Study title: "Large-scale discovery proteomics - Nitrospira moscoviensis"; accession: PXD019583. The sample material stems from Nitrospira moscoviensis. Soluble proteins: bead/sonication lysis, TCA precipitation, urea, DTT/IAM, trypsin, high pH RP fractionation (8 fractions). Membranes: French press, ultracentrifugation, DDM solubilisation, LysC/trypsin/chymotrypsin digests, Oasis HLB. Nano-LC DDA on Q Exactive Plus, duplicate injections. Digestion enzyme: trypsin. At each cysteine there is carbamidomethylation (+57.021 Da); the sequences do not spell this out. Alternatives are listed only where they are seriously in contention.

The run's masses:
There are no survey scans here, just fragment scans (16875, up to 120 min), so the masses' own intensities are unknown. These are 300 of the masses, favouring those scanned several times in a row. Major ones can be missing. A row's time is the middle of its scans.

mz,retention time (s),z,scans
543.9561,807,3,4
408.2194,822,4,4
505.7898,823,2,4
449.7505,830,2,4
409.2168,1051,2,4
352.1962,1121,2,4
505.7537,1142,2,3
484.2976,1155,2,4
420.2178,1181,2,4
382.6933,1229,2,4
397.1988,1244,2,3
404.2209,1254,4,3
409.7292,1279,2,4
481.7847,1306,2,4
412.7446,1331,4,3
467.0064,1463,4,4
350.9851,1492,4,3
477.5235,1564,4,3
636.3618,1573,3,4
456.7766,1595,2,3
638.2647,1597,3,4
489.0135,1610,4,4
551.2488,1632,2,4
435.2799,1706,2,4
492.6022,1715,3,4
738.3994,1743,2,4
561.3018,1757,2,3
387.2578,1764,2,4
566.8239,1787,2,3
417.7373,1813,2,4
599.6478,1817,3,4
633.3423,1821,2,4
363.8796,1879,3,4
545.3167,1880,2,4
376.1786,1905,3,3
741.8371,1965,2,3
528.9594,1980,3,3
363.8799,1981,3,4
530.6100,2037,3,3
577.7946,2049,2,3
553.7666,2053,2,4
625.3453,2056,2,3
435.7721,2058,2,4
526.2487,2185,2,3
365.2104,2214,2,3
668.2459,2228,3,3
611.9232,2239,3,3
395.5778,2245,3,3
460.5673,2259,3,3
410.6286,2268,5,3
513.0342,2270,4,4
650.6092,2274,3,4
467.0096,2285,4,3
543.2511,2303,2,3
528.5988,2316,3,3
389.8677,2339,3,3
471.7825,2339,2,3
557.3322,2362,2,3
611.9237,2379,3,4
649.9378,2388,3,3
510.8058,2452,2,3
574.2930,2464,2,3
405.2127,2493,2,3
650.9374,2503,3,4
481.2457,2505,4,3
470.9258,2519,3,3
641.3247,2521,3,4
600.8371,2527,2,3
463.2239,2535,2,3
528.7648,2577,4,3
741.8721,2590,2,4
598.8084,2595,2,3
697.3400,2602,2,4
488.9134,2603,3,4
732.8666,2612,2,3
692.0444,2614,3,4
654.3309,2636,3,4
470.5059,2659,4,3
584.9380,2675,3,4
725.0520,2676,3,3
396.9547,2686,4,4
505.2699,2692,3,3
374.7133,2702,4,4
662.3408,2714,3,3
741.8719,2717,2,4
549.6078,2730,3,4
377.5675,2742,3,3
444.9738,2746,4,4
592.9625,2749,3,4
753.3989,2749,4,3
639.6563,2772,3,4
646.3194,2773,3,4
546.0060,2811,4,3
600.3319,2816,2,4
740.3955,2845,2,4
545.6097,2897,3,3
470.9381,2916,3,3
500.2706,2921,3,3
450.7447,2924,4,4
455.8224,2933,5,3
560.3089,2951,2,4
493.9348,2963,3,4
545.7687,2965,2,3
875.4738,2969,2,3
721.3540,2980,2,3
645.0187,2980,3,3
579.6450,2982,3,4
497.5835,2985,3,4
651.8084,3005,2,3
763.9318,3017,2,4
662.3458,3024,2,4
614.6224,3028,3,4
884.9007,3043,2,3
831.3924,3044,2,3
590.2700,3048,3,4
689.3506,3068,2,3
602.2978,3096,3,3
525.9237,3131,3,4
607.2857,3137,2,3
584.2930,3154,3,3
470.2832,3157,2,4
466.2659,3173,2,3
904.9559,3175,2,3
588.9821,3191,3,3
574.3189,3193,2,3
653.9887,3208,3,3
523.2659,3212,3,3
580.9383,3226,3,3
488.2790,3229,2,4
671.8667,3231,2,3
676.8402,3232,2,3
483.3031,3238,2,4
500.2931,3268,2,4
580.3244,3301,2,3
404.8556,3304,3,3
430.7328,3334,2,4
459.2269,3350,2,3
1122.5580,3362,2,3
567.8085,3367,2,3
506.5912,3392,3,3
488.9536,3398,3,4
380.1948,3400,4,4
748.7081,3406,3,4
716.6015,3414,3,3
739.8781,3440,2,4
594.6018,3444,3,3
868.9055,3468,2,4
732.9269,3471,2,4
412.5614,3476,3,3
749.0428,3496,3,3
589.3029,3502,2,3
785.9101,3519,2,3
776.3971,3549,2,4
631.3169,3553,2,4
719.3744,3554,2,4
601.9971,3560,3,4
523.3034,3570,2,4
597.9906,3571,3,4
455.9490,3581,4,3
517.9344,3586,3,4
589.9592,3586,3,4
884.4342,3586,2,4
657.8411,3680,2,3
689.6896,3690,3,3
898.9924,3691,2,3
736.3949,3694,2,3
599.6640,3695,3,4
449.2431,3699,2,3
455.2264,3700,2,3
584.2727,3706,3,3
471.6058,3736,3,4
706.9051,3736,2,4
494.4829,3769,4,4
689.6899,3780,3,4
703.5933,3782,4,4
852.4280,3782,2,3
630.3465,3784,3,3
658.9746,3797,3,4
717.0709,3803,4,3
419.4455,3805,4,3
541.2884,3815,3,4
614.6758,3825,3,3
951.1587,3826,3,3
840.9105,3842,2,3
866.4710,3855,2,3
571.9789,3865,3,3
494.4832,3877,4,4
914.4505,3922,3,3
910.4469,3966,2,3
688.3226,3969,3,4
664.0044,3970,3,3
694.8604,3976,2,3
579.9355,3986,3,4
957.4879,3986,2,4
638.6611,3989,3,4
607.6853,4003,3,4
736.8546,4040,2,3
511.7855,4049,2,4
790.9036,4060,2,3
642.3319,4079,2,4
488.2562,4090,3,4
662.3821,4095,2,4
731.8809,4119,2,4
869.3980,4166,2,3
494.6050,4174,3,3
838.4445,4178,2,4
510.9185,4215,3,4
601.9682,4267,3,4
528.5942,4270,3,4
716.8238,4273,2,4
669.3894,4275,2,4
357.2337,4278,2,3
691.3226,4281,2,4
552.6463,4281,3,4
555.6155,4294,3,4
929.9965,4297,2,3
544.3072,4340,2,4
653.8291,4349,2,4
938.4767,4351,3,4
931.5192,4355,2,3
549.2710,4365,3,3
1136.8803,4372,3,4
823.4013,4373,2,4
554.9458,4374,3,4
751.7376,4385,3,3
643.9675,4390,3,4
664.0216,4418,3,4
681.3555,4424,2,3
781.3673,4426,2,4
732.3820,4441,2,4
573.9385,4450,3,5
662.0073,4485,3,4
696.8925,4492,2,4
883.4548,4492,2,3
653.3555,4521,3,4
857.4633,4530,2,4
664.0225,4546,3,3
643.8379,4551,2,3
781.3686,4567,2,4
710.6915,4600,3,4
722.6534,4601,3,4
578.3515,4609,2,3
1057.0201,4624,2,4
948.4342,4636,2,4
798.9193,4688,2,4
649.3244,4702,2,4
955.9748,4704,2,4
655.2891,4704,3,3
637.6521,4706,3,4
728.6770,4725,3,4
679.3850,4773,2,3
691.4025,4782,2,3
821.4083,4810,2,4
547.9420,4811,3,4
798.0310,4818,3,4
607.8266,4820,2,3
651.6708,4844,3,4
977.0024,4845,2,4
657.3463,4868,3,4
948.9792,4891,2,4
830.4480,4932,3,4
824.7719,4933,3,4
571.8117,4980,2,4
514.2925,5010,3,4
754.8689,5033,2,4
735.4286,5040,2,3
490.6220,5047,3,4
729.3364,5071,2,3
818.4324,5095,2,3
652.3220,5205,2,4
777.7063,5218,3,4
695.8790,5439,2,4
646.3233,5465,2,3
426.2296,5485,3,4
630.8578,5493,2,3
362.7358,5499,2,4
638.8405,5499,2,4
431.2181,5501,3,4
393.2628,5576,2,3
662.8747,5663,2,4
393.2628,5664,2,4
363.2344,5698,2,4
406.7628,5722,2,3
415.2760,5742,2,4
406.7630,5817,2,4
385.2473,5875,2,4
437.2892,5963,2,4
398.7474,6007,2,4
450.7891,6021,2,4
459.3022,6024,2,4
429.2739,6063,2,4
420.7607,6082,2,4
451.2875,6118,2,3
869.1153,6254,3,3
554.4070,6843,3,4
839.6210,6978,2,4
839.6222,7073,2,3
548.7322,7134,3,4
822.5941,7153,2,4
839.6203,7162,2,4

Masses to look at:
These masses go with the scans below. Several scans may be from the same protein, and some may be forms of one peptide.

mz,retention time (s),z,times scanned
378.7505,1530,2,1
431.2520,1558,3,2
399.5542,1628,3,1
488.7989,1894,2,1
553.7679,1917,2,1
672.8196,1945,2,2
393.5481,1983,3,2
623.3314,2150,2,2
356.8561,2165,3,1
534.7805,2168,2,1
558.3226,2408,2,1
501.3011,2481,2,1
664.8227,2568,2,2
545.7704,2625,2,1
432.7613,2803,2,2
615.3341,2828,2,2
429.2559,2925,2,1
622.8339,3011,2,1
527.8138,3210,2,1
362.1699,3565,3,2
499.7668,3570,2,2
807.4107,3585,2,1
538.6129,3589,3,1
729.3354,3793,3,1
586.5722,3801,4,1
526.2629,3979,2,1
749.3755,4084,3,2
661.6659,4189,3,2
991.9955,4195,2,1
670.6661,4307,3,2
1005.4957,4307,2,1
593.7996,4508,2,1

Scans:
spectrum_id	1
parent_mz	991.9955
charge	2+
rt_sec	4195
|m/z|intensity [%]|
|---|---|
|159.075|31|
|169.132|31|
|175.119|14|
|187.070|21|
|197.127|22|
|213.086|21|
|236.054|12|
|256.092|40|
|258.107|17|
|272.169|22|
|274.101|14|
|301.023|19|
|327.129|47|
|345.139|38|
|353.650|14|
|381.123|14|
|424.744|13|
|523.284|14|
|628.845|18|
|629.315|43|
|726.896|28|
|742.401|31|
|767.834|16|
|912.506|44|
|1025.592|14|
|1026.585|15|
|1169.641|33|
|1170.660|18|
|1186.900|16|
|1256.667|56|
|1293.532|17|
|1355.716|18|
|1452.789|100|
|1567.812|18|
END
Peak assignments:
175.119,y1
272.169,y2
629.315,y5
742.401,y6
912.506,y8
1025.592,y9
1169.641,y11
1256.667,y12
628.845,y12^2
1452.789,y14
726.896,y14^2
1567.812,y15
187.070,b2
274.101,b3
345.139,b4
256.092,b3-H2O
327.129,b4-H2O
159.075,a2
169.132,int(PV-CO)
197.127,int(PV)
213.086,int(DP)
258.107,int(AAD)
Suggested sequence: DASAADPVSGSIAVIGHYPR
Est. probability: 0.99

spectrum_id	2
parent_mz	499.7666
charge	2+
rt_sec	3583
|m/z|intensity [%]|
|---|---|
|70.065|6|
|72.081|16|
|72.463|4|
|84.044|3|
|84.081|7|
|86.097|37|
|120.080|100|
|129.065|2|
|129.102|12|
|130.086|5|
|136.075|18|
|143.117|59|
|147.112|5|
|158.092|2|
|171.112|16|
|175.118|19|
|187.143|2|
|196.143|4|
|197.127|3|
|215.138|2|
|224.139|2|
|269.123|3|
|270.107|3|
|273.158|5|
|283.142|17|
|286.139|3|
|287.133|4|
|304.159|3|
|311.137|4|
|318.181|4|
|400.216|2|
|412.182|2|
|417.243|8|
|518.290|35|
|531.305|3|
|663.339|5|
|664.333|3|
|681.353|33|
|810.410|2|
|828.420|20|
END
Peak assignments:
175.118,y1
304.159,y2
417.243,y3
518.290,y4
681.353,y5
828.420,y6
171.112,b2
318.181,b3
158.092,y1-NH3
287.133,y2-NH3
400.216,y3-NH3
663.339,y5-H2O
810.410,y6-H2O
143.117,a2
187.143,int(TL-CO)
197.127,int(TL-H2O)
215.138,int(TL)
283.142,int(FY-CO)
311.137,int(FY)
412.182,int(FYT)
84.044,imm(E-H2O)
86.097,imm(L/I)
120.080,imm(F)
136.075,imm(Y)
Suggested sequence: GLFYTLER
Est. probability: 0.99

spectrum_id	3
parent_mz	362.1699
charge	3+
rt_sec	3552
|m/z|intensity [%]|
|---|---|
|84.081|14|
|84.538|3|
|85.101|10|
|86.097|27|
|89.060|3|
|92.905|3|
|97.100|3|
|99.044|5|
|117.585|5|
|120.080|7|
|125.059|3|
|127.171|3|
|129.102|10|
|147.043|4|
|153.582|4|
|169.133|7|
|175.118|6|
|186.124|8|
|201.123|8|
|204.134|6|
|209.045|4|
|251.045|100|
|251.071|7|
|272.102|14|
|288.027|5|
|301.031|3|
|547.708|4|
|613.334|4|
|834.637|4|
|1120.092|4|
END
Peak assignments: no ion series assigned
Suggested sequence: no reliable match

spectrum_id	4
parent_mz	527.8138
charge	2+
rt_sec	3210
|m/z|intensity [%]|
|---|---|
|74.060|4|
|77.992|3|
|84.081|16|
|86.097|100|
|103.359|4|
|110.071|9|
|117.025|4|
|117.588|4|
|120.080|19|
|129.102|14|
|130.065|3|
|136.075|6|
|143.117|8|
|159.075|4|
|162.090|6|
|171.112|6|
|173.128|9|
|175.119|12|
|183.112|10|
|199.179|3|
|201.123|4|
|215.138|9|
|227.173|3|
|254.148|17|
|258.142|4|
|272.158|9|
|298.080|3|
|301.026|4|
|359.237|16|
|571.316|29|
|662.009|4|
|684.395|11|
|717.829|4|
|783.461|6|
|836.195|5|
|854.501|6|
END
Peak assignments:
175.119,y1
359.237,y3
571.316,y5
684.395,y6
783.461,y7
854.501,y8
201.123,b2
272.158,b3
183.112,b2-H2O
254.148,b3-H2O
173.128,a2
143.117,int(AV-CO)
159.075,int(SA)
171.112,int(AV)
258.142,int(SAV)
86.097,imm(L/I)
Suggested sequence: LSAVIPDAIR
Est. probability: 0.99

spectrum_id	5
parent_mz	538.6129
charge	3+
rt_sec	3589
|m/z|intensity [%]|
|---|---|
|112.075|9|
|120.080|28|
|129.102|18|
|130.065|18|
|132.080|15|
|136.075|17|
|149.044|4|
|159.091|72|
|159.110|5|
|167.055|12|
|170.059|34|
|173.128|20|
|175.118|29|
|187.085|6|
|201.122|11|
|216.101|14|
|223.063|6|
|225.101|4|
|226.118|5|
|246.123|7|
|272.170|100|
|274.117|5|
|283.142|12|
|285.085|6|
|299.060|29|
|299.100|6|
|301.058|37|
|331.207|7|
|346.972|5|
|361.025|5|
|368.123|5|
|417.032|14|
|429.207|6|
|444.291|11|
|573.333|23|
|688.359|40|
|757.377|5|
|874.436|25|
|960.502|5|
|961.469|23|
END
Peak assignments:
175.118,y1
272.170,y2
757.377,y6
159.091,imm(W)
Suggested sequence: WESVLNKLEQDPR
Est. probability: 0.90

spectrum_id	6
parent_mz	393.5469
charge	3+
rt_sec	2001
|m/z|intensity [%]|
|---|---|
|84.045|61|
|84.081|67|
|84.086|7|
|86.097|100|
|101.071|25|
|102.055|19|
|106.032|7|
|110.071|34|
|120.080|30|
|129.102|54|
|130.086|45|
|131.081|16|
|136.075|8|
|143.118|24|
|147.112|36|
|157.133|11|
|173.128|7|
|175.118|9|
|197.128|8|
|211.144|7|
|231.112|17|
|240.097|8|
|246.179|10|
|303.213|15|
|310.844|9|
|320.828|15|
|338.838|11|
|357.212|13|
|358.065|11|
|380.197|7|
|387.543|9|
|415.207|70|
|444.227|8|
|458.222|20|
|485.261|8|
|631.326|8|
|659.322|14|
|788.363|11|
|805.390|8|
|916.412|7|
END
Peak assignments:
147.112,y1
246.179,y2
805.390,b6
129.102,y1-H2O
130.086,y1-NH3
357.212,y3-NH3
415.207,b3-NH3
659.322,b5-NH3
788.363,b6-NH3
458.222,b7-H2O^2
101.071,a1
387.543,precursor-H2O^3
84.045,imm(E-H2O)
84.081,imm(K-NH3)
102.055,imm(E)
120.080,imm(F)
Suggested sequence: QFRPFEQVK
Est. probability: 0.85

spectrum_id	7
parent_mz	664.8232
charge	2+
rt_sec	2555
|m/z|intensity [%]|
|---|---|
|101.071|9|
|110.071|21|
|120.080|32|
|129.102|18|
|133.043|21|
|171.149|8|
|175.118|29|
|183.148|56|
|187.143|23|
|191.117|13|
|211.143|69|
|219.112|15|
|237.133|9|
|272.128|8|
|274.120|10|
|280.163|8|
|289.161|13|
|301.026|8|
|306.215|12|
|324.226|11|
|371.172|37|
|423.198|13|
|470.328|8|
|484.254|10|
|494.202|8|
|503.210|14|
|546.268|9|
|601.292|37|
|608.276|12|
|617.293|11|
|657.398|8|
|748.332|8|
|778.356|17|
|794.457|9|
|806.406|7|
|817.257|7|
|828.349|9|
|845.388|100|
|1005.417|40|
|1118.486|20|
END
Peak assignments:
175.118,y1
289.161,y2
546.268,y4
617.293,y5
748.332,y6
845.388,y7
423.198,y7^2
1005.417,y8
503.210,y8^2
1118.486,y9
608.276,y10^2
211.143,b2
324.226,b3
484.254,b4
828.349,y7-NH3
494.202,y8-H2O^2
306.215,b3-H2O
183.148,a2
274.120,int(LC)
371.172,int(PLC)
101.071,imm(Q)
133.043,imm(C(cam))
Suggested sequence: LPLCPMAQENR
Est. probability: 0.99

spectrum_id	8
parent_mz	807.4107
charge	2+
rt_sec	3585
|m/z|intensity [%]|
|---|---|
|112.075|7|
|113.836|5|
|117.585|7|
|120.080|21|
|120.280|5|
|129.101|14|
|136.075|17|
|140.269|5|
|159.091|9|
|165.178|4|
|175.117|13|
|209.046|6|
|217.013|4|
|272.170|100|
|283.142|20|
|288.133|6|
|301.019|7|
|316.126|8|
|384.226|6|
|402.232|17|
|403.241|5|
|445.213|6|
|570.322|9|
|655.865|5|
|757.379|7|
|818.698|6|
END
The same neutral mass as scan 5, at another charge and at about the same time. The peaks in common include scan 5's y1, y2 and y6.
Peak assignments:
175.117,y1
272.170,y2
757.379,y6
316.126,b2
288.133,a2
159.091,imm(W)
Suggested sequence: WESVLNKLEQDPR
Est. probability: 0.90

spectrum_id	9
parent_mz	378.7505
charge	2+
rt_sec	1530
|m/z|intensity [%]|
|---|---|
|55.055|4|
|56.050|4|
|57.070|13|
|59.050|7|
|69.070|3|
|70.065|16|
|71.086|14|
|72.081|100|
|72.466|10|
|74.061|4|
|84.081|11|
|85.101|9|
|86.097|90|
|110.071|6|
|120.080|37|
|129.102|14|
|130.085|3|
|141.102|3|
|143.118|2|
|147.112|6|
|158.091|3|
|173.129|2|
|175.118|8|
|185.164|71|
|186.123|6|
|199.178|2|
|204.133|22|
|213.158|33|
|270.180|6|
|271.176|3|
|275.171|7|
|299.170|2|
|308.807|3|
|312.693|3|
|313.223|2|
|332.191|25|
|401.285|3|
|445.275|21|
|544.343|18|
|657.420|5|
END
Peak assignments:
147.112,y1
204.133,y2
275.171,y3
332.191,y4
445.275,y5
544.343,y6
657.420,y7
213.158,b2
129.102,y1-H2O
130.085,y1-NH3
186.123,y2-H2O
185.164,a2
270.180,int(VLG)
299.170,int(LGAG)
72.081,imm(V)
84.081,imm(K-NH3)
86.097,imm(L/I)
Suggested sequence: VLVLGAGK
Est. probability: 0.95

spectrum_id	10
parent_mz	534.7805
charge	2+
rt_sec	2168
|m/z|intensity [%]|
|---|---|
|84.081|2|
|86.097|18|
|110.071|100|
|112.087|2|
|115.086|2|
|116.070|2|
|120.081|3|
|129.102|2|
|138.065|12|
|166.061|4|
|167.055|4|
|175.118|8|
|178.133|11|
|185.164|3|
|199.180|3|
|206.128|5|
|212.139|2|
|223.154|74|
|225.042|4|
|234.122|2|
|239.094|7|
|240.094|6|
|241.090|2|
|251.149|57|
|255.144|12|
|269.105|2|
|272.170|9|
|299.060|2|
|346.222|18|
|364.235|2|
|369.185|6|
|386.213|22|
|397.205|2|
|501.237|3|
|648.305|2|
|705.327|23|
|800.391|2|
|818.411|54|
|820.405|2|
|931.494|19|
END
Peak assignments:
175.118,y1
272.170,y2
386.213,y3
501.237,y4
648.305,y5
705.327,y6
818.411,y7
931.494,y8
251.149,b2
364.235,b3
255.144,y2-NH3
369.185,y3-NH3
346.222,b3-H2O
223.154,a2
86.097,imm(L/I)
110.071,imm(H)
112.087,imm(R-NH3)
120.081,imm(F)
Suggested sequence: HLLGFDNPR
Est. probability: 0.99

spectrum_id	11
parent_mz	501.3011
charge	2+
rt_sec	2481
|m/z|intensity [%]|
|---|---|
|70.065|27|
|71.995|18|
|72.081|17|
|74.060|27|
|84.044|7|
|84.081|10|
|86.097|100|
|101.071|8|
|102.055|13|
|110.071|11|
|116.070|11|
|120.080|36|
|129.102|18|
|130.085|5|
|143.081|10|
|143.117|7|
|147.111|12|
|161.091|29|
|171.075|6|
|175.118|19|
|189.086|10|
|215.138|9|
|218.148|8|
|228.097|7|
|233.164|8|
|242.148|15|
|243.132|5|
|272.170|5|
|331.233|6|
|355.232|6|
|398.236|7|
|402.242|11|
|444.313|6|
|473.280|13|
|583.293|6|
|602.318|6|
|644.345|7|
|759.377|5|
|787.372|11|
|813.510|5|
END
Peak assignments:
147.111,y1
218.148,y2
331.233,y3
444.313,y4
813.510,y8
189.086,b2
129.102,y1-H2O
130.085,y1-NH3
171.075,b2-H2O
228.097,b3-H2O
74.060,a1
161.091,a2
242.148,int(LQ)
355.232,int(LQL)
84.044,imm(Q-NH3)
84.081,imm(K-NH3)
86.097,imm(L/I)
101.071,imm(Q)
Suggested sequence: TSGALQLIAK
Est. probability: 0.99
Likely also present: RPNTGGFGLEAAGVR, 3+, precursor 501.27. Ions: y1 175.118, y4 402.242, y5 473.280, b6 583.293, y6 602.318

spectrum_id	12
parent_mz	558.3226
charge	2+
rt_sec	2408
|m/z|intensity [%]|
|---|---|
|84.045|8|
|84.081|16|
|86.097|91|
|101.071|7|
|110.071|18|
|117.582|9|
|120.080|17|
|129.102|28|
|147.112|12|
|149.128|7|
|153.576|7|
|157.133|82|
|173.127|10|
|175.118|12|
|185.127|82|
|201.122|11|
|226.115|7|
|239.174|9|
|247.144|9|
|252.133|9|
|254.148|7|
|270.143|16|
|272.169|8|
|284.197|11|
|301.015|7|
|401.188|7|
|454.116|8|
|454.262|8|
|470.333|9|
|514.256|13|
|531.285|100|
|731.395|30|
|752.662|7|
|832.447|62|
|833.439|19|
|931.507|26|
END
Peak assignments:
175.118,y1
531.285,y5
731.395,y7
832.447,y8
931.507,y9
185.127,b2
284.197,b3
514.256,y5-NH3
454.262,b5-H2O
157.133,a2
173.127,int(VT-CO)
201.122,int(VT)
86.097,imm(L/I)
Suggested sequence: AIVTSIPGTTR
Est. probability: 0.99

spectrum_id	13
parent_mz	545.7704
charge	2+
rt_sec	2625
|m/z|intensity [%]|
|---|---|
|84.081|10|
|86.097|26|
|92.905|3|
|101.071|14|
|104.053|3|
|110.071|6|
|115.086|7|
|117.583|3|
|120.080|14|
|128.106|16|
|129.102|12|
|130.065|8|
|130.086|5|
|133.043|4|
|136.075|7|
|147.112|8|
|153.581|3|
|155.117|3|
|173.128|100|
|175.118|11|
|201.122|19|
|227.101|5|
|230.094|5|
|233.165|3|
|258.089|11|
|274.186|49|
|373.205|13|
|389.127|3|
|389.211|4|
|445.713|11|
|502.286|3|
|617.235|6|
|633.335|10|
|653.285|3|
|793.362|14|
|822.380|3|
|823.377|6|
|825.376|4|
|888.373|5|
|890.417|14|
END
Peak assignments:
175.118,y1
274.186,y2
389.211,y3
633.335,y5
793.362,y6
890.417,y7
445.713,y7^2
201.122,b2
173.128,a2
230.094,int(PC-CO)
258.089,int(PC)
389.127,int(PCM)
617.235,int(PCMLD)
86.097,imm(L/I)
104.053,imm(M)
133.043,imm(C(cam))
Suggested sequence: VTPCMLDVR
Est. probability: 0.99

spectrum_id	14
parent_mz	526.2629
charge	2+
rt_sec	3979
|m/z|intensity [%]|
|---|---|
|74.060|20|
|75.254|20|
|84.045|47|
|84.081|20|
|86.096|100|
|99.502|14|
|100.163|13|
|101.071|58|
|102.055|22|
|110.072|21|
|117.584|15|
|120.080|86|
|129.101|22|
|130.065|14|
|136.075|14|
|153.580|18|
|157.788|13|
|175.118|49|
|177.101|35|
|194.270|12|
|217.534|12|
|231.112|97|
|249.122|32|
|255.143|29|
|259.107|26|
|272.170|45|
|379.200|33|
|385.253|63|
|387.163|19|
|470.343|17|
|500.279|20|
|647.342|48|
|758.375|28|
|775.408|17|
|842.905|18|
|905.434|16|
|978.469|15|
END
Peak assignments:
175.118,y1
272.170,y2
385.253,y3
500.279,y4
647.342,y5
775.408,y6
255.143,y2-NH3
758.375,y6-NH3
379.200,y6-H2O^2
905.434,y7-NH3
259.107,b2-H2O
387.163,b3-H2O
102.055,a1
249.122,a2
84.045,imm(E-H2O)
86.096,imm(L/I)
101.071,imm(Q)
120.080,imm(F)
Suggested sequence: EFQFDLPR
Est. probability: 0.99

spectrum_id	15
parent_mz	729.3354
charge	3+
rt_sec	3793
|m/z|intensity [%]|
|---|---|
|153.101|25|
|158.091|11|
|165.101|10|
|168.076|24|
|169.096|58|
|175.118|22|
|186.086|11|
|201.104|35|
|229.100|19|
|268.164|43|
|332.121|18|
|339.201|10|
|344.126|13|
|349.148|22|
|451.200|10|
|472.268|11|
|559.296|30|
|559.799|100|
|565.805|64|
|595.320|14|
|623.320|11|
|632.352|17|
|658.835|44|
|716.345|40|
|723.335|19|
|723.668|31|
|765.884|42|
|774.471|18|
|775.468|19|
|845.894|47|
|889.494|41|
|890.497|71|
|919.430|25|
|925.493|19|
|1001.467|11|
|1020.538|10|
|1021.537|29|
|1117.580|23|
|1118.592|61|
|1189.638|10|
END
Peak assignments:
175.118,y1
632.352,y5
565.805,y10^2
623.320,y11^2
658.835,y12^2
716.345,y13^2
765.884,y14^2
845.894,y15^2
919.430,y16^2
186.086,b2
349.148,b3
925.493,y8-NH3
168.076,b2-H2O
332.121,b3-NH3
158.091,a2
723.335,precursor-H2O^3
723.668,precursor-NH3^3
Suggested sequence: QGYFCVDADSTPGRPVFNR
Est. probability: 0.99

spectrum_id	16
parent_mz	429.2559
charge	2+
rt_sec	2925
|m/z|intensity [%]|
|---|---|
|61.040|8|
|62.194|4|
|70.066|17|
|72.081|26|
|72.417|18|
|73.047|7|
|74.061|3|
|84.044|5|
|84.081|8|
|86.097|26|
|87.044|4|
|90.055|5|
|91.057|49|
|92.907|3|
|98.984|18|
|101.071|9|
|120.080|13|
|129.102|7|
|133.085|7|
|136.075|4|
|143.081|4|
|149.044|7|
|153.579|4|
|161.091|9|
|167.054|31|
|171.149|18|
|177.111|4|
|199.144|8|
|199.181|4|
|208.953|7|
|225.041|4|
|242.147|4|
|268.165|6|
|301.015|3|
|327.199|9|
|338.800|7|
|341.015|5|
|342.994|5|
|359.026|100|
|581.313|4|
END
Peak assignments:
90.055,y1
161.091,y2
199.144,b2
143.081,y2-H2O
268.165,b3-H2O
171.149,a2
72.081,imm(V)
84.044,imm(Q-NH3)
86.097,imm(L/I)
101.071,imm(Q)
Suggested sequence: VVSVLQAAA
Est. probability: 0.90

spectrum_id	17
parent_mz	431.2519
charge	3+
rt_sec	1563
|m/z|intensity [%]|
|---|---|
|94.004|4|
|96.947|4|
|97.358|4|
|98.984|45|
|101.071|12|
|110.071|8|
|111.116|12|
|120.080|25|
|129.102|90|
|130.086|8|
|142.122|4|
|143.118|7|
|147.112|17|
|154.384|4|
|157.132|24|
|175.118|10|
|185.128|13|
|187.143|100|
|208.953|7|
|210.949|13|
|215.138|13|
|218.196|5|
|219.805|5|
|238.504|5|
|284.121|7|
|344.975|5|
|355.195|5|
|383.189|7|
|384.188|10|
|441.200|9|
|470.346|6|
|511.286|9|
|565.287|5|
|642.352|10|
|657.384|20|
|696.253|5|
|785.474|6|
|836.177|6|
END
Peak assignments: no ion series assigned
Suggested sequence: none found

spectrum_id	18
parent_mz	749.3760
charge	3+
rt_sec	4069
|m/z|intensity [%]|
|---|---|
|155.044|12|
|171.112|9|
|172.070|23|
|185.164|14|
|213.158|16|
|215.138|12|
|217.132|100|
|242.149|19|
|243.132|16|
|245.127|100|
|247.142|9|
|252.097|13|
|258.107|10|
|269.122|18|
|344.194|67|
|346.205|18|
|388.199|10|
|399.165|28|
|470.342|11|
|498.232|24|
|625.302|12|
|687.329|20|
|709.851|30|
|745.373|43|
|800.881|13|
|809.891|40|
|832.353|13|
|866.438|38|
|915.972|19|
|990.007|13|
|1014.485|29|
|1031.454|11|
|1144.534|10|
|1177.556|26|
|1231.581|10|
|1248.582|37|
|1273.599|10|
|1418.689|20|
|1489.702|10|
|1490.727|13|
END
Peak assignments:
346.205,y3
687.329,y6
1014.485,y9
1177.556,y10
1248.582,y11
1418.689,y13
709.851,y13^2
1489.702,y14
745.373,y14^2
809.891,y15^2
866.438,y16^2
915.972,y17^2
172.070,b2
269.122,b3
1231.581,y11-NH3
800.881,y15-H2O^2
155.044,b2-NH3
252.097,b3-NH3
399.165,b4-NH3
498.232,b5-NH3
171.112,int(GL)
185.164,int(VI-CO)
213.158,int(VI)
215.138,int(IE-CO)
217.132,int(PF-CO)
242.149,int(AGL)
243.132,int(IE)
245.127,int(PF)
247.142,int(FV)
258.107,int(EAG)
344.194,int(PFV)
Suggested sequence: GNPFVIEAGLAYGNRPEDQAK
Est. probability: 0.99

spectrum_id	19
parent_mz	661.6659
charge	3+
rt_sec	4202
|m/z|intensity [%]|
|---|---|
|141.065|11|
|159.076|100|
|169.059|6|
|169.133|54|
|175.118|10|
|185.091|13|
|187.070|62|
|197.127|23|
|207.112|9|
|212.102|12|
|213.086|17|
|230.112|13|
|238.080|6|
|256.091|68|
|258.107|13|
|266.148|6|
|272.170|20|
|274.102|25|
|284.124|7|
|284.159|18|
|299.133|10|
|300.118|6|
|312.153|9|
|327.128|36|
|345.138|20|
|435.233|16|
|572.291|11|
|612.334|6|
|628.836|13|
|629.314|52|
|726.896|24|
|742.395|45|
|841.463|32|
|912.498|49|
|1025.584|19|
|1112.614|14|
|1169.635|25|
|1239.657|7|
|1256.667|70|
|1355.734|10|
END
The same neutral mass as scan 1, at another charge and at about the same time. The peaks in common include scan 1's y5, y6, y8, y9, y11, y12, y12^2 and y14^2.
Peak assignments:
175.118,y1
272.170,y2
435.233,y3
572.291,y4
629.314,y5
742.395,y6
841.463,y7
912.498,y8
1025.584,y9
1112.614,y10
1169.635,y11
1256.667,y12
628.836,y12^2
1355.734,y13
726.896,y14^2
187.070,b2
274.102,b3
345.138,b4
169.059,b2-H2O
256.091,b3-H2O
327.128,b4-H2O
159.076,a2
169.133,int(PV-CO)
185.091,int(DP-CO)
197.127,int(PV)
212.102,int(ASA-H2O)
213.086,int(DP)
230.112,int(ASA)
258.107,int(AAD)
266.148,int(PVS-H2O)
284.124,int(ADP)
284.159,int(PVS)
312.153,int(DPV)
Suggested sequence: DASAADPVSGSIAVIGHYPR
Est. probability: 0.99

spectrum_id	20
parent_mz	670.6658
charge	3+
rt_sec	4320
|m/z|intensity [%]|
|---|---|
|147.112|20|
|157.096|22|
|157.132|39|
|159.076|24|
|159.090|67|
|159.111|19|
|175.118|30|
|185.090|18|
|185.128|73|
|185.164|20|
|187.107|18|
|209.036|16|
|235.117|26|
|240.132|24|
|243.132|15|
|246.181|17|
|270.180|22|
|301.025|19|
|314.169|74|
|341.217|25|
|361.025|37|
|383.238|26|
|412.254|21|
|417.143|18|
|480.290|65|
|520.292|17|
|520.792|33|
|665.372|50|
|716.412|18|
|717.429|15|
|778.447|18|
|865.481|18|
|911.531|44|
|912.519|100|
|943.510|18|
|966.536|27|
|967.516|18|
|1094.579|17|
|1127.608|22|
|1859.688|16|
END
Peak assignments:
147.112,y1
246.181,y2
383.238,y3
480.290,y4
665.372,y6
778.447,y7
865.481,y8
966.536,y9
1094.579,y10
159.076,b2
240.132,b3-H2O
159.090,imm(W)
Suggested sequence: ASVDDWLEQTSIANPHVK
Est. probability: 0.99

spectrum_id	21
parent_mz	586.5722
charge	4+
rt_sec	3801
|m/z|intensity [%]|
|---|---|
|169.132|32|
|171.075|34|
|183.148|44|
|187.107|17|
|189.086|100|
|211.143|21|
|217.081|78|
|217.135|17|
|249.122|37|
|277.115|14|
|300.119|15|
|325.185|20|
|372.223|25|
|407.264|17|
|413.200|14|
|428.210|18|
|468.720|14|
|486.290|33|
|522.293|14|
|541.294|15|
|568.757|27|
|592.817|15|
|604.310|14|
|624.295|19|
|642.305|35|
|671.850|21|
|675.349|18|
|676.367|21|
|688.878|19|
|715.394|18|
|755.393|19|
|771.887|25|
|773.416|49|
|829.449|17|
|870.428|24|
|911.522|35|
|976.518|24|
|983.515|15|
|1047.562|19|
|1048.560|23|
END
Peak assignments:
486.290,y4
715.394,y7
911.522,y9
1048.560,y10
688.878,y13^2
642.305,b6
755.393,b7
325.185,b3-H2O
624.295,b6-H2O
187.107,a2
300.119,int(PDS)
413.200,int(PDSI)
428.210,int(KPDS)
Suggested sequence: DVKPDSIPLNTLHPVAGTPLEK as its M+2 isotope
Est. probability: 0.90

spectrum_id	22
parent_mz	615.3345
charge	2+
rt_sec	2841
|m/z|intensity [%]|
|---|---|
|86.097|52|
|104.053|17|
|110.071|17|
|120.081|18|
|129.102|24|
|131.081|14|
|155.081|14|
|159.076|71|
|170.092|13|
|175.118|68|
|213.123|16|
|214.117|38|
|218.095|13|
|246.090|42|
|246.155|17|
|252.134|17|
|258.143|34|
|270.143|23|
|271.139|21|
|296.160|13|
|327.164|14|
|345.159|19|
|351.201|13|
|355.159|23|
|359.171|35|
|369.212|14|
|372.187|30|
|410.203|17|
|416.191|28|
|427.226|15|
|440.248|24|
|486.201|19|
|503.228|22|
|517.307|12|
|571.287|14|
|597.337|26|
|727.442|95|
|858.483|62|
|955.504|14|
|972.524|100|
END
Peak assignments:
175.118,y1
246.155,y2
517.307,y5
727.442,y7
858.483,y8
972.524,y9
159.076,b2
258.143,b3
372.187,b4
503.228,b5
597.337,y6-NH3
955.504,y9-NH3
355.159,b4-NH3
486.201,b5-NH3
131.081,a2
214.117,int(VN)
218.095,int(NM-CO)
246.090,int(NM)
252.134,int(PAT-H2O)
270.143,int(PAT)
271.139,int(GVN)
345.159,int(VNM)
359.171,int(NML)
369.212,int(PATV)
440.248,int(PATVA)
86.097,imm(L/I)
104.053,imm(M)
Suggested sequence: TGVNMLPATVAR
Est. probability: 0.99

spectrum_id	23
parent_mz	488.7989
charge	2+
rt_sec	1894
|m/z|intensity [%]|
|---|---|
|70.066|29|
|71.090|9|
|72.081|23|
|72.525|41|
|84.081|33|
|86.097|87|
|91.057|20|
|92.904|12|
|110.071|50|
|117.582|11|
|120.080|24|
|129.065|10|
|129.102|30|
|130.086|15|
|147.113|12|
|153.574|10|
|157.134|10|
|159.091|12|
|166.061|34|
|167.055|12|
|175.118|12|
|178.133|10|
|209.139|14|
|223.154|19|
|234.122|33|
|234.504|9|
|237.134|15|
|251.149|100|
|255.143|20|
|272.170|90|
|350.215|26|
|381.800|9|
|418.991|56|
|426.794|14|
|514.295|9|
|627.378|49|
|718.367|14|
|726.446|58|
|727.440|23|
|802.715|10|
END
Peak assignments:
175.118,y1
272.170,y2
514.295,y4
627.378,y5
726.446,y6
251.149,b2
350.215,b3
255.143,y2-NH3
223.154,a2
209.139,int(HV-CO)
237.134,int(HV)
70.066,imm(P)
72.081,imm(V)
86.097,imm(L/I)
110.071,imm(H)
Suggested sequence: LHVILEPR
Est. probability: 0.99

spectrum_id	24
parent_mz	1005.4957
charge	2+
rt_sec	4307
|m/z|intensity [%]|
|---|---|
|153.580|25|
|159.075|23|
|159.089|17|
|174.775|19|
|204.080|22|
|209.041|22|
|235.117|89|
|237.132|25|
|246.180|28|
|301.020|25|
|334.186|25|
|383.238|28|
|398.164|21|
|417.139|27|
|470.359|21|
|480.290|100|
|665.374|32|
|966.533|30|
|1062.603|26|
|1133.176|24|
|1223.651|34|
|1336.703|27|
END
Same neutral mass as scan 20, at another charge and at about the same time. Shared peaks include that scan's b2, y2, y3, y4, y6 and y9.
Peak assignments:
246.180,y2
383.238,y3
480.290,y4
665.374,y6
966.533,y9
1336.703,y12
159.075,b2
235.117,int(PH)
237.132,int(HV)
334.186,int(PHV)
417.139,int(DDW)
159.089,imm(W)
Suggested sequence: ASVDDWLEQTSIANPHVK
Est. probability: 0.90

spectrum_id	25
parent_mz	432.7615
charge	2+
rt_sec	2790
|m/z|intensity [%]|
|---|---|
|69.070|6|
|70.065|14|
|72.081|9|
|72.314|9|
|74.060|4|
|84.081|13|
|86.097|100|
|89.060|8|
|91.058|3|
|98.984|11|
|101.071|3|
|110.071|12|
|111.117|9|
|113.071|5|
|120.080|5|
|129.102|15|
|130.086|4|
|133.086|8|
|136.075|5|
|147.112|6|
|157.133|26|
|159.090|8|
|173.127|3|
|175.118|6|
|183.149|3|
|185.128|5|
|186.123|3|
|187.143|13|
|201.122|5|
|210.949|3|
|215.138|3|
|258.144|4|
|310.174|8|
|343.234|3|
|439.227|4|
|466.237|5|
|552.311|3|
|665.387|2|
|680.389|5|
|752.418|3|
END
Peak assignments:
147.112,y1
310.174,y2
680.389,y6
185.128,b2
129.102,y1-H2O
130.086,y1-NH3
157.133,a2
173.127,int(LS-CO)
201.122,int(LS)
258.144,int(LSG)
84.081,imm(K-NH3)
86.097,imm(L/I)
136.075,imm(Y)
Suggested sequence: AILSGLYK
Est. probability: 0.90

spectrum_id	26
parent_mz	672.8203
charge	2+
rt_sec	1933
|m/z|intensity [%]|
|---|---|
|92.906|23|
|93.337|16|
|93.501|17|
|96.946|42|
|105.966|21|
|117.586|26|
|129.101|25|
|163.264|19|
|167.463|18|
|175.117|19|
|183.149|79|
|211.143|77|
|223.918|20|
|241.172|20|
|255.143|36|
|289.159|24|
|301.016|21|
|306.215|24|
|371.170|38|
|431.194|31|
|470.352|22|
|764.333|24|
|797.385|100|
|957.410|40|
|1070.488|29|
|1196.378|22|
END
Relative to scan 7, this peptide measures about 15.99 Da heavier. The peaks in common include scan 7's b2, y1 and y2. Shifted by that mass, divided by the ion's charge: scan 7's y6 to 764.333, y7^2 to 431.194.
Peak assignments:
175.117,y1
289.159,y2
764.333,y6
431.194,y7^2
211.143,b2
797.385,y7-CH4SO
957.410,y8-CH4SO
306.215,b3-H2O
183.149,a2
371.170,int(PLC)
Suggested sequence: LPLCPM[Oxidation]AQENR
Est. probability: 0.99

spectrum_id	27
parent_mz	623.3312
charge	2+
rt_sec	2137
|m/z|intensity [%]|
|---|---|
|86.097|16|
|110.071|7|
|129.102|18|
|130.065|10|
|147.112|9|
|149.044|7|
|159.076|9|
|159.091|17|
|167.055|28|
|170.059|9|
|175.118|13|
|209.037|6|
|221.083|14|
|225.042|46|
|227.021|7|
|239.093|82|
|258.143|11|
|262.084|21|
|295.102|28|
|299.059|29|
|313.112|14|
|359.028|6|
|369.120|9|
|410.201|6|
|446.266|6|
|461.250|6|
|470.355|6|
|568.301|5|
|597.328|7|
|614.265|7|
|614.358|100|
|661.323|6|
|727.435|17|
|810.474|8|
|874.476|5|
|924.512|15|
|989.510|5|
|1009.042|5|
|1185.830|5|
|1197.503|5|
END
Relative to scan 22, this peptide measures about 15.99 Da heavier. Recurring here: that scan's b2, b3, y1 and y7. Moved by the same mass: scan 22's y8 to 874.476.
Peak assignments:
175.118,y1
446.266,y4
614.358,y6
727.435,y7
874.476,y8
159.076,b2
258.143,b3
597.328,y6-NH3
810.474,y8-CH4SO
86.097,imm(L/I)
Suggested sequence: TGVNM[Oxidation]LPATVAR
Est. probability: 0.99

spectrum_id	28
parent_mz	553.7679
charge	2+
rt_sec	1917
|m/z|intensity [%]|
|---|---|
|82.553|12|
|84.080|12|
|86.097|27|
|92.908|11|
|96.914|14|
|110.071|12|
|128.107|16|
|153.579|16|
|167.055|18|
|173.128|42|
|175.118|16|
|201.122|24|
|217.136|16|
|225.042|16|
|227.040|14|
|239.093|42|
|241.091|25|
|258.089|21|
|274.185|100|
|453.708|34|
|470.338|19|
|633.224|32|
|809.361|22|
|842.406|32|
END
Compared with scan 13, this peptide measures about 16.00 Da heavier. Shared peaks include that scan's b2, y1 and y2. Shifted by that mass, divided by the ion's charge: that scan's y6 to 809.361, y7^2 to 453.708.
Peak assignments:
175.118,y1
274.185,y2
809.361,y6
453.708,y7^2
201.122,b2
173.128,a2
258.089,int(PC)
86.097,imm(L/I)
Suggested sequence: VTPCM[Oxidation]LDVR
Est. probability: 0.99

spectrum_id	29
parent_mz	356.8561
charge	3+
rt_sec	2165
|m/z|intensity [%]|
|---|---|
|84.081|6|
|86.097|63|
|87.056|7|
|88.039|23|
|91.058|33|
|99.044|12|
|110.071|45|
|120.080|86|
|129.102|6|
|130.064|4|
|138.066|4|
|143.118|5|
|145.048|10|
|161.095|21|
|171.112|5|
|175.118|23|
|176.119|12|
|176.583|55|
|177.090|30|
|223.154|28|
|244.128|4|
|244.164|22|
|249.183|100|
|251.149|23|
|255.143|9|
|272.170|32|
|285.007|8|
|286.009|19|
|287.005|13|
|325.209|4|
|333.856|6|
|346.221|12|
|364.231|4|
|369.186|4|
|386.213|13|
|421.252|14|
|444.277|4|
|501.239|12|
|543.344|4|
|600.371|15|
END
The same neutral mass as scan 10, in a different charge state and at about the same time. Shared peaks include scan 10's b2, b3, y1, y2, y3 and y4.
Peak assignments:
175.118,y1
272.170,y2
386.213,y3
501.239,y4
251.149,b2
364.231,b3
421.252,b4
255.143,y2-NH3
369.186,y3-NH3
346.221,b3-H2O
223.154,a2
143.118,int(LG-CO)
171.112,int(LG)
86.097,imm(L/I)
87.056,imm(N)
88.039,imm(D)
110.071,imm(H)
120.080,imm(F)
Suggested sequence: HLLGFDNPR
Est. probability: 0.99

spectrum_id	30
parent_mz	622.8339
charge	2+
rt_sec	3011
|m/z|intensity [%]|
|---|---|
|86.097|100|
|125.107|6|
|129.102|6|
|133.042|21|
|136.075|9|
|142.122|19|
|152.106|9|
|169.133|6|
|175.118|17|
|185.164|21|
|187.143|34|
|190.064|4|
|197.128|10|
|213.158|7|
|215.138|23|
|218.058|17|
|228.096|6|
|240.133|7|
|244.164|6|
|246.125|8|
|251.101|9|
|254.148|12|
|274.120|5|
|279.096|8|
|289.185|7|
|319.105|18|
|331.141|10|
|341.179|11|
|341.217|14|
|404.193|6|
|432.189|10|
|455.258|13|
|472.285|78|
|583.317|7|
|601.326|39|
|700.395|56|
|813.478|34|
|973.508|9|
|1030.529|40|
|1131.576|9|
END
Peak assignments:
175.118,y1
472.285,y4
601.326,y5
700.395,y6
813.478,y7
973.508,y8
1030.529,y9
1131.576,y10
215.138,b2
432.189,b4
455.258,y4-NH3
583.317,y5-H2O
197.128,b2-H2O
254.148,b3-H2O
187.143,a2
244.164,a3
404.193,a4
185.164,int(LV-CO)
190.064,int(GC-CO)
213.158,int(LV)
218.058,int(GC)
246.125,int(CL-CO)
274.120,int(CL)
319.105,int(TGC)
331.141,int(GCL)
86.097,imm(L/I)
133.042,imm(C(cam))
Suggested sequence: LTGCLVEPSLR
Est. probability: 0.99

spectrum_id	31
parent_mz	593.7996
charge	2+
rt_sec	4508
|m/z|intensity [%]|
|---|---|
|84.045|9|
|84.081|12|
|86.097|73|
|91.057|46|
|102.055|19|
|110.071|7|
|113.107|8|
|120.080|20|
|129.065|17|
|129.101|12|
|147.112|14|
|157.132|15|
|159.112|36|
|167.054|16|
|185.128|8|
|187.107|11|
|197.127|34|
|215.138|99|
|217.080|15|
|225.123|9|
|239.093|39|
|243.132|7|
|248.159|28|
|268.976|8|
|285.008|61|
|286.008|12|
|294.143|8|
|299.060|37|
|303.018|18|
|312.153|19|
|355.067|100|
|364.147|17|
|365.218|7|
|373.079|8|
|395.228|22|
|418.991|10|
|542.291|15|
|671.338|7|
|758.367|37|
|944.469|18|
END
Peak assignments:
147.112,y1
248.159,y2
395.228,y3
542.291,y4
671.338,y5
758.367,y6
944.469,y8
243.132,b2
129.101,y1-H2O
225.123,b2-H2O
312.153,b3-H2O
102.055,a1
215.138,a2
159.112,int(SV-CO)
187.107,int(SV)
217.080,int(SE)
364.147,int(SEF)
84.045,imm(E-H2O)
84.081,imm(K-NH3)
86.097,imm(L/I)
120.080,imm(F)
Suggested sequence: EISVSEFFTK
Est. probability: 0.99

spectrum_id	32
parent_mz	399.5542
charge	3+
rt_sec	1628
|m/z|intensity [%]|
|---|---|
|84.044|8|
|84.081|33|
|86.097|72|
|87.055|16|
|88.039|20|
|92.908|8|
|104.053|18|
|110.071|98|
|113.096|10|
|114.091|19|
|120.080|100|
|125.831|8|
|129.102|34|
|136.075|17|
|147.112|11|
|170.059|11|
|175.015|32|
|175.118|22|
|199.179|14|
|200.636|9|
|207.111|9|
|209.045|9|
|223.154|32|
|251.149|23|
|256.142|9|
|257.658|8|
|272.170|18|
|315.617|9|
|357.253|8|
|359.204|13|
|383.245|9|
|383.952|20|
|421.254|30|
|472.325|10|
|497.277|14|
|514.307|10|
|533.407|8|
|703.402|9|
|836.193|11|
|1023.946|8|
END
Compared with scan 29, the neutral mass is about 128.09 Da heavier. Shared peaks include scan 29's b2 and b4. Moved by the same mass: scan 29's y3 to 514.307 (y4 here).
Peak assignments:
147.112,y1
200.636,y3^2
514.307,y4
257.658,y4^2
251.149,b2
421.254,b4
129.102,y1-H2O
497.277,y4-NH3
223.154,a2
84.081,imm(K-NH3)
86.097,imm(L/I)
87.055,imm(N)
88.039,imm(D)
110.071,imm(H)
120.080,imm(F)
Suggested sequence: HLLGFDNPRK
Est. probability: 0.99

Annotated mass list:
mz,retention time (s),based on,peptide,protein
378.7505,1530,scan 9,VLVLGAGK,Saccharopine dehydrogenase (A0A0K2GJI1)
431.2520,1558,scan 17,no label,-
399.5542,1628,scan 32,HLLGFDNPRK,top6B
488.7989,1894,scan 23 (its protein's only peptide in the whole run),LHVILEPR,Uncharacterized protein (A0A0K2G7H2) (rests on one peptide)
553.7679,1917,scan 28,VTPCM[Oxidation]LDVR,Saccharopine dehydrogenase (A0A0K2GJI1)
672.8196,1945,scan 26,LPLCPM[Oxidation]AQENR,dapA
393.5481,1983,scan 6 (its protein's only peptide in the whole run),QFRPFEQVK,Putative Peptidylprolyl isomerase (A0A0K2GJ80) (rests on one peptide)
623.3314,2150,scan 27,TGVNM[Oxidation]LPATVAR,dapA
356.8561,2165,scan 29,HLLGFDNPR,top6B
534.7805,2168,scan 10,HLLGFDNPR,top6B
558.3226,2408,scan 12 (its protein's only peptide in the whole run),AIVTSIPGTTR,trmE (rests on one peptide)
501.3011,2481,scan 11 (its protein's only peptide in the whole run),TSGALQLIAK,Glycosyltransferase (A0A0K2GIN6) (rests on one peptide)
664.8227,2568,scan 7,LPLCPMAQENR,dapA
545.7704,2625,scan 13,VTPCMLDVR,Saccharopine dehydrogenase (A0A0K2GJI1)
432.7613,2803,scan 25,AILSGLYK,top6B
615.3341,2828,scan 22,TGVNMLPATVAR,dapA
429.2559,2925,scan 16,VVSVLQAAA,rsmG
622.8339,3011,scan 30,LTGCLVEPSLR,glnS
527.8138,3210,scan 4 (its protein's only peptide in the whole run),LSAVIPDAIR,hypA (rests on one peptide)
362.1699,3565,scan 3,no label,-
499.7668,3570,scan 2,GLFYTLER,dop
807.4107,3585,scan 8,WESVLNKLEQDPR,dop
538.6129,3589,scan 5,WESVLNKLEQDPR,dop
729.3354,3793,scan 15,QGYFCVDADSTPGRPVFNR,glnS
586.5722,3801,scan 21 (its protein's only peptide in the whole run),DVKPDSIPLNTLHPVAGTPLEK as its M+2 isotope,bioB (rests on one peptide)
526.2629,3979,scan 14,EFQFDLPR,rsmG
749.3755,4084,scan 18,GNPFVIEAGLAYGNRPEDQAK,top6B
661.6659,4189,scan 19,DASAADPVSGSIAVIGHYPR,dop
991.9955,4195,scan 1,DASAADPVSGSIAVIGHYPR,dop
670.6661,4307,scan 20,ASVDDWLEQTSIANPHVK,top6B
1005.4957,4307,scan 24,ASVDDWLEQTSIANPHVK,top6B
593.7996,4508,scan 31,EISVSEFFTK,top6B

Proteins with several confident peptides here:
- Scans 1, 2, 5, 8 and 19: 3 peptides of Pup deamidase/depupylase (dop, A0A0K2GGI6). These scans cover residues 26-45, 343-355 and 401-408 of its 500 residues.
- Scans 7, 22, 26 and 27: 2 peptides of 4-hydroxy-tetrahydrodipicolinate synthase (dapA, A0A0K2G8B5). These scans cover residues 138-149 and 267-277 of its 290 residues.
- Scans 9, 13 and 28: 2 peptides of Saccharopine dehydrogenase (NITMOv2_4412, A0A0K2GJI1). These scans cover residues 4-11 and 50-58 of its 362 residues.
- Scans 10, 18, 20, 24, 25, 29, 31 and 32: 6 peptides of Type 2 DNA topoisomerase 6 subunit B (top6B, A0A0K2GCK6). These scans cover residues 49-58, 61-70, 233-250, 367-374 and 393-413 of its 681 residues.
- Scans 14 and 16: 2 peptides of Ribosomal RNA small subunit methyltransferase G (rsmG, A0A0K2G6Z8). These scans cover residues 192-199 and 205-213 of its 213 residues.
- Scans 15 and 30: 2 peptides of Glutamine--tRNA ligase (glnS, A0A0K2GIC4). These scans cover residues 507-517 and 530-548 of its 566 residues.